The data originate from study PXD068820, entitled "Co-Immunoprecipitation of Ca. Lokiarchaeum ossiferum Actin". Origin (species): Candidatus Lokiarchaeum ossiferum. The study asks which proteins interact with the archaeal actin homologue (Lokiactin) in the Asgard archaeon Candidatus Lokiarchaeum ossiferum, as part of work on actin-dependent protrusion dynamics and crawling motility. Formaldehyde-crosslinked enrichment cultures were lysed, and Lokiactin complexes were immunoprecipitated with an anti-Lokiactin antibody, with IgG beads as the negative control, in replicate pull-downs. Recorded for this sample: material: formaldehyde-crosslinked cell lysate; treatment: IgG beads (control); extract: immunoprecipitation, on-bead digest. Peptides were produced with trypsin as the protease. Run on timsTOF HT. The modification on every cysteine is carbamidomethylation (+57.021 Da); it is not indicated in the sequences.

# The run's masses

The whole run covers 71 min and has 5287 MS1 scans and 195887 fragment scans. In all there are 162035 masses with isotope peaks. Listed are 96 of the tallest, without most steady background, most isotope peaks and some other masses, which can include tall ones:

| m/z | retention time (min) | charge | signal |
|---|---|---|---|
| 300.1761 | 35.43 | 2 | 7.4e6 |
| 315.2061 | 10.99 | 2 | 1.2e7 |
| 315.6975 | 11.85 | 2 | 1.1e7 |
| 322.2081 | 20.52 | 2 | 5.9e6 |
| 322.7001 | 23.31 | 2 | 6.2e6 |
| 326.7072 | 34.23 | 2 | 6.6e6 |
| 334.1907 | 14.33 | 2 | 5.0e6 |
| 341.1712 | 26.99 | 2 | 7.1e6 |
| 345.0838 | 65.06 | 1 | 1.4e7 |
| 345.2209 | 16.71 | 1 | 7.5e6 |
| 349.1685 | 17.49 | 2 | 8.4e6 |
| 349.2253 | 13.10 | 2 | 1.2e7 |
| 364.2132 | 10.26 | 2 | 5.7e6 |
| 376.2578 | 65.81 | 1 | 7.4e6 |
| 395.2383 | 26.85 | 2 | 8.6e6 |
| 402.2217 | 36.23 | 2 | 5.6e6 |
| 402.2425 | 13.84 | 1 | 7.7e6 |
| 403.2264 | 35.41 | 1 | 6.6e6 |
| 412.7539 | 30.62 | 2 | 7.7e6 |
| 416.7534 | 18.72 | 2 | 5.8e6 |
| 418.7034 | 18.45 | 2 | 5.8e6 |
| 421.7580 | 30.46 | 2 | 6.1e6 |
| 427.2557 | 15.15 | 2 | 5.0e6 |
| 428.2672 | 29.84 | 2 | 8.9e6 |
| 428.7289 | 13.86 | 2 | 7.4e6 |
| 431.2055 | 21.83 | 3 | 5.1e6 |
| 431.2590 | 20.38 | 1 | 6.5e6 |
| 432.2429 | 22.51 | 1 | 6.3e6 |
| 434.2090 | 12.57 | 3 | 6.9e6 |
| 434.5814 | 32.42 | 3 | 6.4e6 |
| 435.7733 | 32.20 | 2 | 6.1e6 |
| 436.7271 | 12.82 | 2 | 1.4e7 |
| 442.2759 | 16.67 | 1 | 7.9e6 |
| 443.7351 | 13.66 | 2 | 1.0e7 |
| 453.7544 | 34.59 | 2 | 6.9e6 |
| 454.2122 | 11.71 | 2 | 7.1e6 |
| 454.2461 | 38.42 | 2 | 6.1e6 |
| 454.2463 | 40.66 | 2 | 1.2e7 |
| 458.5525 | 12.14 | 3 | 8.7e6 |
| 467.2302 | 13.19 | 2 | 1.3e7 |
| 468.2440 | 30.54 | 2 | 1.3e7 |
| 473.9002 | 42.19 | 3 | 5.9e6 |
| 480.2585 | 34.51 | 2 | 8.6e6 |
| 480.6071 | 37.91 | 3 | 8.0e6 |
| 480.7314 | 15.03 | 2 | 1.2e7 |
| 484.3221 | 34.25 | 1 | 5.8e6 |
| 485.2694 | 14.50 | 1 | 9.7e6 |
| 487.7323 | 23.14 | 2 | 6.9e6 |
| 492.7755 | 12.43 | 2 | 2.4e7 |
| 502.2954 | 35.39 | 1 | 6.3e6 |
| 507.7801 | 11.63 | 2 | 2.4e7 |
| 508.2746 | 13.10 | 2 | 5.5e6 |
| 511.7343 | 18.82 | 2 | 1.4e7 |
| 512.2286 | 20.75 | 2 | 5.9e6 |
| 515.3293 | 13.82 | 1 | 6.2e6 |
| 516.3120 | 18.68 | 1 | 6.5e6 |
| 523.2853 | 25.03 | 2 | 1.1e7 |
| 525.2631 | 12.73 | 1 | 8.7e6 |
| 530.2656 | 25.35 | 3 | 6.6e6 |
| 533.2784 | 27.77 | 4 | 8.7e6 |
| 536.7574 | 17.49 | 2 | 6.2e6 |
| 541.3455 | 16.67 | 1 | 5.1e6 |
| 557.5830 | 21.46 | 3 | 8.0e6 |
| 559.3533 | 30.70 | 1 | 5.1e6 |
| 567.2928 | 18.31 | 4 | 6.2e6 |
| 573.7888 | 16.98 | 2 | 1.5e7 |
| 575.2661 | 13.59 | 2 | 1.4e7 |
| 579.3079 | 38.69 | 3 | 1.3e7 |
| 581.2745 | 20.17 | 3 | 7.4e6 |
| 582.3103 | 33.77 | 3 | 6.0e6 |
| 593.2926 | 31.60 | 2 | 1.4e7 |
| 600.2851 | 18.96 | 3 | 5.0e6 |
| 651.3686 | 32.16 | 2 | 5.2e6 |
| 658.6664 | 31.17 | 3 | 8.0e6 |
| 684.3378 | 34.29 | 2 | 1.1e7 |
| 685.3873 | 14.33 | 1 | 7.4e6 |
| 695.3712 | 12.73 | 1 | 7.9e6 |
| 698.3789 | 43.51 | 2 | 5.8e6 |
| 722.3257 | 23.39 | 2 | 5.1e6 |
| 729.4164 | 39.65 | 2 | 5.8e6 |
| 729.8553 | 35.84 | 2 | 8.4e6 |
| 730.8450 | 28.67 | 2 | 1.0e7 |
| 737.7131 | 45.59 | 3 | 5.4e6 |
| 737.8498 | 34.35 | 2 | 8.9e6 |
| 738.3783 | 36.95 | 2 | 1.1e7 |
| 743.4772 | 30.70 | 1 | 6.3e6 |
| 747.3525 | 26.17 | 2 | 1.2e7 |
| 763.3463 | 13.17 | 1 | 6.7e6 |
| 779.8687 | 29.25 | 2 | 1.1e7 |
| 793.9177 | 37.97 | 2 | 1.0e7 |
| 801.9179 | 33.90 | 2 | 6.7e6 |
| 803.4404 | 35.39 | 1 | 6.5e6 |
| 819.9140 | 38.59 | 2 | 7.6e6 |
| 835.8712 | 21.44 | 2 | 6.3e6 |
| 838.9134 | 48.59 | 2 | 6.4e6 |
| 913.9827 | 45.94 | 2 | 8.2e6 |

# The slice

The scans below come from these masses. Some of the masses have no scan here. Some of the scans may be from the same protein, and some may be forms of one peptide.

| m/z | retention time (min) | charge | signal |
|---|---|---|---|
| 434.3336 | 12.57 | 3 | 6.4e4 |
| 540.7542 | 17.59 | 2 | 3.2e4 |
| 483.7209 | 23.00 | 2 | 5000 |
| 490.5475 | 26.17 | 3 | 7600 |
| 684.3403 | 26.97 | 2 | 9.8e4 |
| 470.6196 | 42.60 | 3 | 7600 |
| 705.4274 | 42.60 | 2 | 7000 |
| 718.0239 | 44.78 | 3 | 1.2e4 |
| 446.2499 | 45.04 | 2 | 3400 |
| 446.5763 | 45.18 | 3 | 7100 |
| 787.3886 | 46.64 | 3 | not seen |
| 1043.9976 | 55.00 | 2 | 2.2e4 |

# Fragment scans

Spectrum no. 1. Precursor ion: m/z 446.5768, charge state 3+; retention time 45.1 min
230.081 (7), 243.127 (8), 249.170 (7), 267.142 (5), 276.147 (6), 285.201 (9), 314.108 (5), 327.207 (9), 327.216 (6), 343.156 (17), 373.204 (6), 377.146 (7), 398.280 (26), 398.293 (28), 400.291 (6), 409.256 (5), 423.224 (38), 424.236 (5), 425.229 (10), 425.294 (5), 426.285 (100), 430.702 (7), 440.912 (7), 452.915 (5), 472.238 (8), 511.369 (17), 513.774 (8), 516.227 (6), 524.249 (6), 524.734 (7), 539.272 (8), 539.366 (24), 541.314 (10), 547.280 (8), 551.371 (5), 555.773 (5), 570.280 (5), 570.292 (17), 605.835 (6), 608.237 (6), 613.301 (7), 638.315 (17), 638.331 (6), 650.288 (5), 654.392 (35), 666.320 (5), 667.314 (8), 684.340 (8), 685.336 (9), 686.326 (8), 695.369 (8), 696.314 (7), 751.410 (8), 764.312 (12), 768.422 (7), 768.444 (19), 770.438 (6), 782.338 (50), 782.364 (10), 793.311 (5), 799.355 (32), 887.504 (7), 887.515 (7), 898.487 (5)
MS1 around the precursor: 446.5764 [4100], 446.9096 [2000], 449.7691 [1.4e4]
Matched peaks: y3 +FEK at 423.224, y4 +F at 570.292, y5 +N at 684.340, y6 +D at 799.355, b3 +IRG at 327.216, b4 +V at 426.285, b5 +I at 539.366, b6 +D at 654.392, b7 +N at 768.444, y5-H2O at 666.320, y5-NH3 at 667.314, y6-NH3 at 782.338, b4-NH3 at 409.256, b7-NH3 at 751.410, b8-NH3 at 898.487, a5 at 511.369, int. DNF at 377.146
Call: IRGVIDNFFEK
Estimated confidence: 99%
Protein: Tubulin-like protein CetZ (NEF87_004370, A0ABY6HX27)

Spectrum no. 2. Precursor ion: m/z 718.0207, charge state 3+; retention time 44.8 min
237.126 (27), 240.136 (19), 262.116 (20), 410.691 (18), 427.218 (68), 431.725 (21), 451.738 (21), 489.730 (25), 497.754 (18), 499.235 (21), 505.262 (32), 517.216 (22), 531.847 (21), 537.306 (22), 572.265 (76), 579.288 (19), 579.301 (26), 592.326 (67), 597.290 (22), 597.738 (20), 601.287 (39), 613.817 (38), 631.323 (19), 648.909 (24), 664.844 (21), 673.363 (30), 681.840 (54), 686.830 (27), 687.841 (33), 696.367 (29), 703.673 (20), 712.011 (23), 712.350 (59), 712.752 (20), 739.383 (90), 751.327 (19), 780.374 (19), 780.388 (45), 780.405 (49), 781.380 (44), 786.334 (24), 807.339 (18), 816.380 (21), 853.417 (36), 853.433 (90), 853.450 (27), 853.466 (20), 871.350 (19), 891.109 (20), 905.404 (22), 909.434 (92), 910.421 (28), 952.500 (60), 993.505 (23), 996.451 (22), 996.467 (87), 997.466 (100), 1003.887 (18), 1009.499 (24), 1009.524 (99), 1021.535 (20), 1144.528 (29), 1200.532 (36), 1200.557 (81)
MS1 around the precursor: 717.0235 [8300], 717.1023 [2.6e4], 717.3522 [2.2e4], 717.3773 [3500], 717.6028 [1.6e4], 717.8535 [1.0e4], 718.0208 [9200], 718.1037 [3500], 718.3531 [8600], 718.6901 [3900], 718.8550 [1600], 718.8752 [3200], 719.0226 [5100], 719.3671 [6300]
Matched peaks: y4 at 537.306, y6 +EN at 780.388, y7 +E at 909.434, y8 +S at 996.467, y9++ +F at 572.265, y10 +G at 1200.557, b5 at 592.326, b6 +F at 739.383, b7 +N at 853.433, b7++ at 427.218, b8 +V at 952.500, b9 +G at 1009.524, b9++ at 505.262, b12++ +FSE at 686.830, y8-H2O++ at 489.730, p-H2O+++ at 712.011, p-NH3+++ at 712.350, y8 isotope at 997.466
Call: VHNQIFNVGFSEENYQVK
Estimated confidence: 99%
Protein: ADP-L-glycero-D-manno-heptose-6-epimerase (NEF87_004327, A0ABY6HYU7)

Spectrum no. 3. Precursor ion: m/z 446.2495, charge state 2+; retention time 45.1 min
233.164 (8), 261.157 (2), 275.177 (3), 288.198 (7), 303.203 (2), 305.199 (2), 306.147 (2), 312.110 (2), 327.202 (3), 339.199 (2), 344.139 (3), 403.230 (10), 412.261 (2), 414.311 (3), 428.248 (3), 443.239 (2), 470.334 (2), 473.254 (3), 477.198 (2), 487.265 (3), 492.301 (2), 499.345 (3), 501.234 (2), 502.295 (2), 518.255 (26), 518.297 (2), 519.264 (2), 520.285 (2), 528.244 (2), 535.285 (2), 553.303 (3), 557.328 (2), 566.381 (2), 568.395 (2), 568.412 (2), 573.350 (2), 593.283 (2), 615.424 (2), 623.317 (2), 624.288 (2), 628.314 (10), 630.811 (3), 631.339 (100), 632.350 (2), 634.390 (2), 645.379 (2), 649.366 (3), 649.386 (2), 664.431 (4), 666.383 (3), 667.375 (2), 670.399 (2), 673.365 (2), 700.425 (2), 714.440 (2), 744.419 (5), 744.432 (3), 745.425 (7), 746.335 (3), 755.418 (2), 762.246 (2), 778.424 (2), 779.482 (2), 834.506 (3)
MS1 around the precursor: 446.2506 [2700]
Matched peaks: y2 +LR at 288.198, y3 +D at 403.230, y4 +D at 518.255, y5 +I at 631.339, y6 +I at 744.419, b2 +FI at 261.157, y4-NH3 at 501.234, a2 at 233.164
Call: FIIDDLR
Estimated confidence: 98%
Protein: HTH-type transcriptional regulator (NEF87_001590, A0ABY6HPH1)

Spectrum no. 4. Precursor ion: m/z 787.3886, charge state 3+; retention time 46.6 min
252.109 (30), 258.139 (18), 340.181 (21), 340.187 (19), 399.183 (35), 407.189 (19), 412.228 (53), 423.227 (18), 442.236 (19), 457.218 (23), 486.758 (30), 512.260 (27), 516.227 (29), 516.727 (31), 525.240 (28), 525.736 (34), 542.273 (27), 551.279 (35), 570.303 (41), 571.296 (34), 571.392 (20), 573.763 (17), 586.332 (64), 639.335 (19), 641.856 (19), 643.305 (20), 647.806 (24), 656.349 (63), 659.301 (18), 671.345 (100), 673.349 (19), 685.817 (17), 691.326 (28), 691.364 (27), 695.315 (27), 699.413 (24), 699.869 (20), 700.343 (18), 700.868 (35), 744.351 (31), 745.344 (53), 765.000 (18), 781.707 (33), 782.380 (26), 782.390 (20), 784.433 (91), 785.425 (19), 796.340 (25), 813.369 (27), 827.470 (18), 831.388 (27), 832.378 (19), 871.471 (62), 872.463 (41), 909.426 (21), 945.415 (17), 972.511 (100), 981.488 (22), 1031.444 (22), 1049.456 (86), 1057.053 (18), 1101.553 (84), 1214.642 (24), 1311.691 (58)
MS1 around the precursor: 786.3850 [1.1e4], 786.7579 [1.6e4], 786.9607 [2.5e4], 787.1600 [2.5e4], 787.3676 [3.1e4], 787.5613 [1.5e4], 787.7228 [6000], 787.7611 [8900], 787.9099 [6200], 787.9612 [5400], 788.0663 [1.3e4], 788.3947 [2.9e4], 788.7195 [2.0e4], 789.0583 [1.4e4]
Matched peaks: y3 +HQK at 412.228, y5 +SA at 570.303, y6 +T at 671.345, y7 +L at 784.433, y8 +S at 871.471, y9 +T at 972.511, y9++ at 486.758, y10 +E at 1101.553, y10++ at 551.279, y11 +L at 1214.642, y12 +P at 1311.691, y12++ at 656.349, y13++ +S at 699.869, y18++ at 981.488, b2 +NH at 252.109, b3 +F at 399.183, b4 +L at 512.260, b5 +M at 643.305, b6 +T at 744.351, b7 +S at 831.388, b9 +MS at 1049.456, b9++ at 525.240, b10++ +P at 573.763, b13++ +LET at 745.344, y10-H2O++ at 542.273, y13-NH3++ at 691.364, b7-H2O at 813.369, b7-H2O++ at 407.189, b9-H2O at 1031.444, b9-H2O++ at 516.227, b9-NH3++ at 516.727, b12-H2O++ at 685.817, p-NH3+++ at 781.707, int. PLE at 340.187
Call: NHFLMTSMSPLETSLTSAHQK
Estimated confidence: 99%
Protein: Tubulin-like protein CetZ (NEF87_004370, A0ABY6HX27)

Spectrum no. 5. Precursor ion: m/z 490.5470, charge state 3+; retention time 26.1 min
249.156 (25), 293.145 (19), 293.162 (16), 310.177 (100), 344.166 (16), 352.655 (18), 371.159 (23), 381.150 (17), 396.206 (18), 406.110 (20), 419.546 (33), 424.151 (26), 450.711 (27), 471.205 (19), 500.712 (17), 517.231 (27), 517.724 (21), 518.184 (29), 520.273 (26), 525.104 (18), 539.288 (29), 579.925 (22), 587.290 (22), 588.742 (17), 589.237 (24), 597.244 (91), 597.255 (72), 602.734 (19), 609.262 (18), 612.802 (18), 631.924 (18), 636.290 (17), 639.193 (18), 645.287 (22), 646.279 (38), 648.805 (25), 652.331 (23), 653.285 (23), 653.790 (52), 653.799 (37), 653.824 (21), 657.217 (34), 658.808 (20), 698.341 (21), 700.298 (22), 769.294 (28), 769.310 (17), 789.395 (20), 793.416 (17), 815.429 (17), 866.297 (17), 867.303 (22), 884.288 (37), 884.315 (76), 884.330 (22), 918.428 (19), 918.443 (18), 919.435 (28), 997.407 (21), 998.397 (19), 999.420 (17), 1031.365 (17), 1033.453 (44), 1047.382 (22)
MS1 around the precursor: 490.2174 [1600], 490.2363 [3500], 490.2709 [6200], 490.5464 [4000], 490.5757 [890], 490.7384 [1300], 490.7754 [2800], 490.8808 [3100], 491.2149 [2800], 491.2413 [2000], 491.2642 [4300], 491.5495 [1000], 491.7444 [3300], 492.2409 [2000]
Matched peaks: y2 +YK at 310.177, y5 +NID at 652.331, y6 +H at 789.395, y7 +E at 918.428, y8 +D at 1033.453, y8++ at 517.231, y9++ +C at 597.244, y10++ +L at 653.790, y2-NH3 at 293.145, y4-H2O at 520.273, y7-H2O++ at 450.711, y9-NH3++ at 588.742, y10-NH3++ at 645.287, a2 at 249.156, int. EHN at 381.150
Call: YLCDEHNIDYK
Estimated confidence: 99%
Protein: Tubulin-like protein CetZ (NEF87_004370, A0ABY6HX27)

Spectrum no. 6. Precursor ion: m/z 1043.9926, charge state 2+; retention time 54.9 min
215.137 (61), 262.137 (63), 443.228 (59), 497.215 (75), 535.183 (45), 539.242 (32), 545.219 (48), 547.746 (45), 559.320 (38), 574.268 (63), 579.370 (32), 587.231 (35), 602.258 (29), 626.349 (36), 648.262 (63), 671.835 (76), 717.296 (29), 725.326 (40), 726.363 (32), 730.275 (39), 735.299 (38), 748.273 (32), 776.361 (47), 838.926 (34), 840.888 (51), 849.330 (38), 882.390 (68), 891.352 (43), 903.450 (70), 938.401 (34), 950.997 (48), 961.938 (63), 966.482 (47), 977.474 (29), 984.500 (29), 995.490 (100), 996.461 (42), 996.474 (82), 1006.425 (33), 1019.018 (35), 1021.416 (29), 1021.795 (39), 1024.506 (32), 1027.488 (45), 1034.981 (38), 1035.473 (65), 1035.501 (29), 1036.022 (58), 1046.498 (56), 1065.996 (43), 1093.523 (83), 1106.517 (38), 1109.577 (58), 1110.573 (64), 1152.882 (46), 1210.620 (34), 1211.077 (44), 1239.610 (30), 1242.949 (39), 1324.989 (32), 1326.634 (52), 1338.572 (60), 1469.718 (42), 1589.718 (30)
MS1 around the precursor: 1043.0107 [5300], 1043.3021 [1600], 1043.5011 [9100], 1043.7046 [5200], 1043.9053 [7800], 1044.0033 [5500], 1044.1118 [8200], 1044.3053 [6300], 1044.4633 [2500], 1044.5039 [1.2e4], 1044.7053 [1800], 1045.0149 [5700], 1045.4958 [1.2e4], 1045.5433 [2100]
Matched peaks: y7 at 882.390, y8 +I at 995.490, y10 +MI at 1239.610, y11 +S at 1326.634, b2 +LT at 215.137, b6 at 648.262, y8-H2O at 977.474, p-H2O++ at 1034.981, p-NH3++ at 1035.473
Call: LTSCADISMIIDNDSIYR
Estimated confidence: 90%
Protein: Tubulin-like protein CetZ (NEF87_004370, A0ABY6HX27)

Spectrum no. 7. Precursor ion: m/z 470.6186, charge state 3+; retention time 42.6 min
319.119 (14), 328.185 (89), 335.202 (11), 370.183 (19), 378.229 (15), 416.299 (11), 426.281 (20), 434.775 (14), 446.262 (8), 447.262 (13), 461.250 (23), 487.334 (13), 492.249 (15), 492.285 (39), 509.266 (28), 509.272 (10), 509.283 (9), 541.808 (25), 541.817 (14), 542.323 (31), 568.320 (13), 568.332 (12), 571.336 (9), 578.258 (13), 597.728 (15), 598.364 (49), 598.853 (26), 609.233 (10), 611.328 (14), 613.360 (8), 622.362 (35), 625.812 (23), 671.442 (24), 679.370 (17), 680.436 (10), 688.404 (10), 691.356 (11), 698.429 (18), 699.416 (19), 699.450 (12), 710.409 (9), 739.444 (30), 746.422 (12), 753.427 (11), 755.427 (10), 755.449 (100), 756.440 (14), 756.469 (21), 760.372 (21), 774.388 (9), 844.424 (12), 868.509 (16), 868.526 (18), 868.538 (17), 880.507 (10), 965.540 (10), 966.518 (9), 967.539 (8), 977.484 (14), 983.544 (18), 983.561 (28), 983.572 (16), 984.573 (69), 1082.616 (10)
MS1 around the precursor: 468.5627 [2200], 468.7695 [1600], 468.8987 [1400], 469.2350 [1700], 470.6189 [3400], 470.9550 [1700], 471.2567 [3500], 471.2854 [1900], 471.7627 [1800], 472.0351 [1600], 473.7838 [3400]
Matched peaks: y3 +IRK at 416.299, y4 +A at 487.334, y6 +PN at 698.429, y7 +G at 755.449, y7++ at 378.229, y8 +L at 868.538, y8++ at 434.775, y9 +D at 983.561, y9++ at 492.285, y10 +V at 1082.616, y10++ at 541.817, y11++ +L at 598.364, b5 at 542.323, y9-H2O at 965.540, y9-NH3 at 966.518, int. LVD at 328.185
Call: TILVDLGPNAIRK
Estimated confidence: 99%
Protein: Tubulin-like protein CetZ (NEF87_004370, A0ABY6HX27)

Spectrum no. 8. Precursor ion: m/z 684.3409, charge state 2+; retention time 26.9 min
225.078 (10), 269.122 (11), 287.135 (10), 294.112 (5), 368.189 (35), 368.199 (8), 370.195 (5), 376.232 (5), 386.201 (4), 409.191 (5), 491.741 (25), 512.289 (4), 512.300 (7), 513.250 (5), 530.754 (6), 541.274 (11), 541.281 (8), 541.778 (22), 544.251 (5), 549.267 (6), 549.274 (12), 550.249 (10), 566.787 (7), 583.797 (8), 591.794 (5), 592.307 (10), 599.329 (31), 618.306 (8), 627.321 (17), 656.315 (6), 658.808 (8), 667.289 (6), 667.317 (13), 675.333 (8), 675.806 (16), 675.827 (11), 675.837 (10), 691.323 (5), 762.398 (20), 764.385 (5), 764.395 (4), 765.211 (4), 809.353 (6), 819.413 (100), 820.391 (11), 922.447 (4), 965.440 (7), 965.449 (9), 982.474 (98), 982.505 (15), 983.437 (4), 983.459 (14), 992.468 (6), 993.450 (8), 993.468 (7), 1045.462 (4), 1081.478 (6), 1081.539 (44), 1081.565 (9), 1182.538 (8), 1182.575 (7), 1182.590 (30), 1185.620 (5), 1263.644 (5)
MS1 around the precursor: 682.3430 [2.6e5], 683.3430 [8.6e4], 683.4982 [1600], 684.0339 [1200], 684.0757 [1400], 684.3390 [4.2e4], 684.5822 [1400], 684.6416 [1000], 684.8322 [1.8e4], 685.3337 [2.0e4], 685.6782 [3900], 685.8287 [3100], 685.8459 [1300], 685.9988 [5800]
Matched peaks: y4 at 512.289, y5 +S at 599.329, y6 +Y at 762.398, y7 +G at 819.413, y8 +Y at 982.474, y8++ at 491.741, y9 +V at 1081.539, y9++ at 541.274, y10 +T at 1182.590, y10++ at 591.794, y11++ +A at 627.321, b3 +NAT at 287.135, b4 +V at 386.201, b5 +Y at 549.267, b9 at 993.450, y8-NH3 at 965.449, y11-H2O++ at 618.306, b3-H2O at 269.122, b4-H2O at 368.189, p-H2O++ at 675.333, p-NH3++ at 675.827, p-H2O++ isotope at 675.837
Call: NATVYGYSHSLR
Estimated confidence: 99%
Protein: ADP-L-glycero-D-manno-heptose-6-epimerase (NEF87_004327, A0ABY6HYU7)

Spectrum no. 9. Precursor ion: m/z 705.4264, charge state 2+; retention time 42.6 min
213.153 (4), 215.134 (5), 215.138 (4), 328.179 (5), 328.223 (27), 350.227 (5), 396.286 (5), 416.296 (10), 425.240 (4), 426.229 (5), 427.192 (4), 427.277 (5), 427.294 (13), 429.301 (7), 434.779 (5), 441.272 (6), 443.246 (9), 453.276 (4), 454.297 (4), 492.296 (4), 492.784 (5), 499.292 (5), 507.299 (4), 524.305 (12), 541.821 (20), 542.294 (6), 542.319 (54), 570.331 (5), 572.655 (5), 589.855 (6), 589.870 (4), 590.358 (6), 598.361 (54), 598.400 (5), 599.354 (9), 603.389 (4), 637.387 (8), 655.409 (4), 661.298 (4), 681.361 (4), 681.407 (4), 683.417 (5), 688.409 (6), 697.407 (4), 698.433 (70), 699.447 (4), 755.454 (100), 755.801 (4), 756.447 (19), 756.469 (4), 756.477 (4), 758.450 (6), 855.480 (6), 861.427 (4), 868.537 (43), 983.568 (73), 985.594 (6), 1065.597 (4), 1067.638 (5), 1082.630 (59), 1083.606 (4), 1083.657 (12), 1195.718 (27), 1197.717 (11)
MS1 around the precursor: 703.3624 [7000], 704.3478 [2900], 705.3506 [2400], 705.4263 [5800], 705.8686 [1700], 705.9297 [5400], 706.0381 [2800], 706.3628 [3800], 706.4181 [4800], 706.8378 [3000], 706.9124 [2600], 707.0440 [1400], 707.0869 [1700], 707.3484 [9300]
The same neutral mass as scan 7, at another charge and at about the same time. Recurring here: that scan's y6, y7, y8, y8++, y9, y10, y10++ and y11++.
Matched peaks: y3 +IRK at 416.296, y6 +PNA at 698.433, y7 +G at 755.454, y8 +L at 868.537, y8++ at 434.779, y9 +D at 983.568, y10 +V at 1082.630, y10++ at 541.821, y11 +L at 1195.718, y11++ at 598.361, b2 +TI at 215.138, b3 +L at 328.223, b4 +V at 427.294, b5 +D at 542.319, b6 +L at 655.409, y6-NH3 at 681.407, y10-NH3 at 1065.597, y11-NH3++ at 589.855, b5-H2O at 524.305, b6-H2O at 637.387, int. ILVD at 441.272, y11-NH3++ isotope at 590.358
Call: TILVDLGPNAIRK
Estimated confidence: 99%
Protein: Tubulin-like protein CetZ (NEF87_004370, A0ABY6HX27)

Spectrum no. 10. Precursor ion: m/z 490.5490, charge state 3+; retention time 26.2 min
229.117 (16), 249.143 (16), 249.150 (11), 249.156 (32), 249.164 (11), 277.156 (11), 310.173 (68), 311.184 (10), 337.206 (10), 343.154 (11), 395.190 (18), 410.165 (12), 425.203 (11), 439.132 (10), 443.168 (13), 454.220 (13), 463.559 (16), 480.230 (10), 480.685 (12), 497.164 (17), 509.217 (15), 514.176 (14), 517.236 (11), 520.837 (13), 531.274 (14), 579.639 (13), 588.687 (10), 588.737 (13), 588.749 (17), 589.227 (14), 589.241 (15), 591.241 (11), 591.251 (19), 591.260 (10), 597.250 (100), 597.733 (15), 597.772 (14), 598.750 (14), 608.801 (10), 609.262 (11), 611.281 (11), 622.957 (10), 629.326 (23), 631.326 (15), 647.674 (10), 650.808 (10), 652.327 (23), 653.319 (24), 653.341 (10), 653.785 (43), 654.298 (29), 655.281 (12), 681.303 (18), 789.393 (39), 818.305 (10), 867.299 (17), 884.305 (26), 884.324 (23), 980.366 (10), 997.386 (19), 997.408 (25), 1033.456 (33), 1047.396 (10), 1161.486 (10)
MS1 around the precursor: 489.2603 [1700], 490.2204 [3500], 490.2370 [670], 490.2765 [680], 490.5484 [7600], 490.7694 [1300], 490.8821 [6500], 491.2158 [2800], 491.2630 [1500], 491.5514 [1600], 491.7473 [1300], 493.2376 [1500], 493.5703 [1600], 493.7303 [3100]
Same precursor as scan 5 and at about the same time. Recurring here: that scan's y2, y5, y6, y8, y8++, y9++ and y10++.
Matched peaks: y2 +YK at 310.173, y3 +D at 425.203, y5 +NI at 652.327, y6 +H at 789.393, y6++ at 395.190, y8 +DE at 1033.456, y8++ at 517.236, y9++ +C at 597.250, y10++ +L at 653.785, b2 +YL at 277.156, b6 at 818.305, y9-NH3++ at 588.737, a2 at 249.156, y9-NH3++ isotope at 589.241
Call: YLCDEHNIDYK
Estimated confidence: 99%
Protein: Tubulin-like protein CetZ (NEF87_004370, A0ABY6HX27)

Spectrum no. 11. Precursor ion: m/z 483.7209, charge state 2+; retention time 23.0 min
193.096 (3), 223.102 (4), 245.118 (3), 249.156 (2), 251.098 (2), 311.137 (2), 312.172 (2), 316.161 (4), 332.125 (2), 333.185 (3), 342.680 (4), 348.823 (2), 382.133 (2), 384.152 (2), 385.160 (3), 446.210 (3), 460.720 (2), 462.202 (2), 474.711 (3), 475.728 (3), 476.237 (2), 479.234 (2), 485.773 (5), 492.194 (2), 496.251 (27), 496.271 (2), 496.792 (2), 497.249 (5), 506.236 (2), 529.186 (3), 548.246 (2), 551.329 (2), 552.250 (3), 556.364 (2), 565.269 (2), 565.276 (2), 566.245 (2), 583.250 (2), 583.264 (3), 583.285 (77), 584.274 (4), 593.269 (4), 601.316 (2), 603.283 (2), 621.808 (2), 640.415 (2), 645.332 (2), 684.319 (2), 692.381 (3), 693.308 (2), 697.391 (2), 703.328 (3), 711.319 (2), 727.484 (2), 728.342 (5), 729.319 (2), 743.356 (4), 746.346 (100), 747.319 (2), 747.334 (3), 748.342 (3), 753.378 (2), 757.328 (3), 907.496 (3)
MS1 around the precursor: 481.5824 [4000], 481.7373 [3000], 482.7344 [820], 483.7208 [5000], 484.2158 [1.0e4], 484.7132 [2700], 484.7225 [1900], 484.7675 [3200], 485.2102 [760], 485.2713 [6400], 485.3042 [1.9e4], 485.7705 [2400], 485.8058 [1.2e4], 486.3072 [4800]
Matched peaks: y3 +GTR at 333.185, y4 +Y at 496.251, y5 +S at 583.285, y6 +Y at 746.346, b3 +GYY at 384.152, y3-NH3 at 316.161, y4-NH3 at 479.234, y5-H2O at 565.276, y6-H2O at 728.342, y6-NH3 at 729.319, y7-H2O++ at 446.210, a2 at 193.096, p-H2O++ at 474.711
Call: GYYSYGTR
Estimated confidence: 99%
Protein: Tubulin-like protein CetZ (NEF87_004370, A0ABY6HX27)

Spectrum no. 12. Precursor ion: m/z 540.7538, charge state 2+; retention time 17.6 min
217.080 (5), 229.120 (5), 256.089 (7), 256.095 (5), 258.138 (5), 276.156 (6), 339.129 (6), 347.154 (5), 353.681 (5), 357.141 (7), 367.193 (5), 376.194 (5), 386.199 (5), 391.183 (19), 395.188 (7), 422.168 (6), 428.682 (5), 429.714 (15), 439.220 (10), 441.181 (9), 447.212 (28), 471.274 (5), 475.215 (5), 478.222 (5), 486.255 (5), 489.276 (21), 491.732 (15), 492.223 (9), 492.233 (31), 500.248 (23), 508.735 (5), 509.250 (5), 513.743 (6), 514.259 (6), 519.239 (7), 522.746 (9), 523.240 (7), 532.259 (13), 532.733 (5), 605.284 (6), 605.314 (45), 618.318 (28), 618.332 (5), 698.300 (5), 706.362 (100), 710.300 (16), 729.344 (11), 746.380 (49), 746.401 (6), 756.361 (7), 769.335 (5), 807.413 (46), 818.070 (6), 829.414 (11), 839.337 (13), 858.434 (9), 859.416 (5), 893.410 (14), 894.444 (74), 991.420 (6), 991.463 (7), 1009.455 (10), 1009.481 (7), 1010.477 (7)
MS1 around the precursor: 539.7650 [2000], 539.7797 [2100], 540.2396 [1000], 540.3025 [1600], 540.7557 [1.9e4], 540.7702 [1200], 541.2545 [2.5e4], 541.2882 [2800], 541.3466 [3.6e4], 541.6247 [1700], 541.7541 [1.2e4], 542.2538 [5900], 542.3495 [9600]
Matched peaks: y2 +EK at 276.156, y3 +D at 391.183, y4 +T at 492.233, y5 +L at 605.314, y6 +T at 706.362, y6++ at 353.681, y7 +T at 807.413, y8 +S at 894.444, y9 +D at 1009.481, y9-H2O at 991.463, b3-H2O at 256.095, b4-H2O at 357.141, y9 isotope at 1010.477
Call: ADSTTLTDEK
Estimated confidence: 99%
Protein: Tubulin-like protein CetZ (NEF87_004370, A0ABY6HX27)
Further peaks fit a co-eluting peptide: STM(+15.99)QELNSR (2+, m/z 541.25): y3 at 376.194, y4 at 489.276, y5 at 618.318, y6 at 746.380

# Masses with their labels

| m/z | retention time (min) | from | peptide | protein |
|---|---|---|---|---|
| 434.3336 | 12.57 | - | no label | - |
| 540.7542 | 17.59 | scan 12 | ADSTTLTDEK | Tubulin-like protein CetZ (A0ABY6HX27) |
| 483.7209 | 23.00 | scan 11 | GYYSYGTR | Tubulin-like protein CetZ (A0ABY6HX27) |
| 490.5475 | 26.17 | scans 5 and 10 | YLCDEHNIDYK | Tubulin-like protein CetZ (A0ABY6HX27) |
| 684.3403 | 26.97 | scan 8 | NATVYGYSHSLR | ADP-L-glycero-D-manno-heptose-6-epimerase (A0ABY6HYU7) |
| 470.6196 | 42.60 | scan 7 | TILVDLGPNAIRK | Tubulin-like protein CetZ (A0ABY6HX27) |
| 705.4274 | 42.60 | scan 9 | TILVDLGPNAIRK | Tubulin-like protein CetZ (A0ABY6HX27) |
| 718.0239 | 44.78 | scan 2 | VHNQIFNVGFSEENYQVK | ADP-L-glycero-D-manno-heptose-6-epimerase (A0ABY6HYU7) |
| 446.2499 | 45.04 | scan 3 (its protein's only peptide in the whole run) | FIIDDLR | HTH-type transcriptional regulator (A0ABY6HPH1) (rests on one peptide) |
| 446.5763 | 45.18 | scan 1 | IRGVIDNFFEK | Tubulin-like protein CetZ (A0ABY6HX27) |
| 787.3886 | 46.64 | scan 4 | NHFLMTSMSPLETSLTSAHQK | Tubulin-like protein CetZ (A0ABY6HX27) |
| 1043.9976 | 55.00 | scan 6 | LTSCADISMIIDNDSIYR | Tubulin-like protein CetZ (A0ABY6HX27) |

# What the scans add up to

- Scans 1, 4, 5, 6, 7, 9, 10, 11 and 12: 7 peptides of Tubulin-like protein CetZ (NEF87_004370, A0ABY6HX27). These scans cover residues 24-34, 41-51, 61-73, 102-109, 190-207, 261-281 and 347-356 of its 423 residues.
- Scans 2 and 8: 2 peptides of ADP-L-glycero-D-manno-heptose-6-epimerase (NEF87_004327, A0ABY6HYU7). These scans cover residues 167-178 and 229-246 of its 344 residues.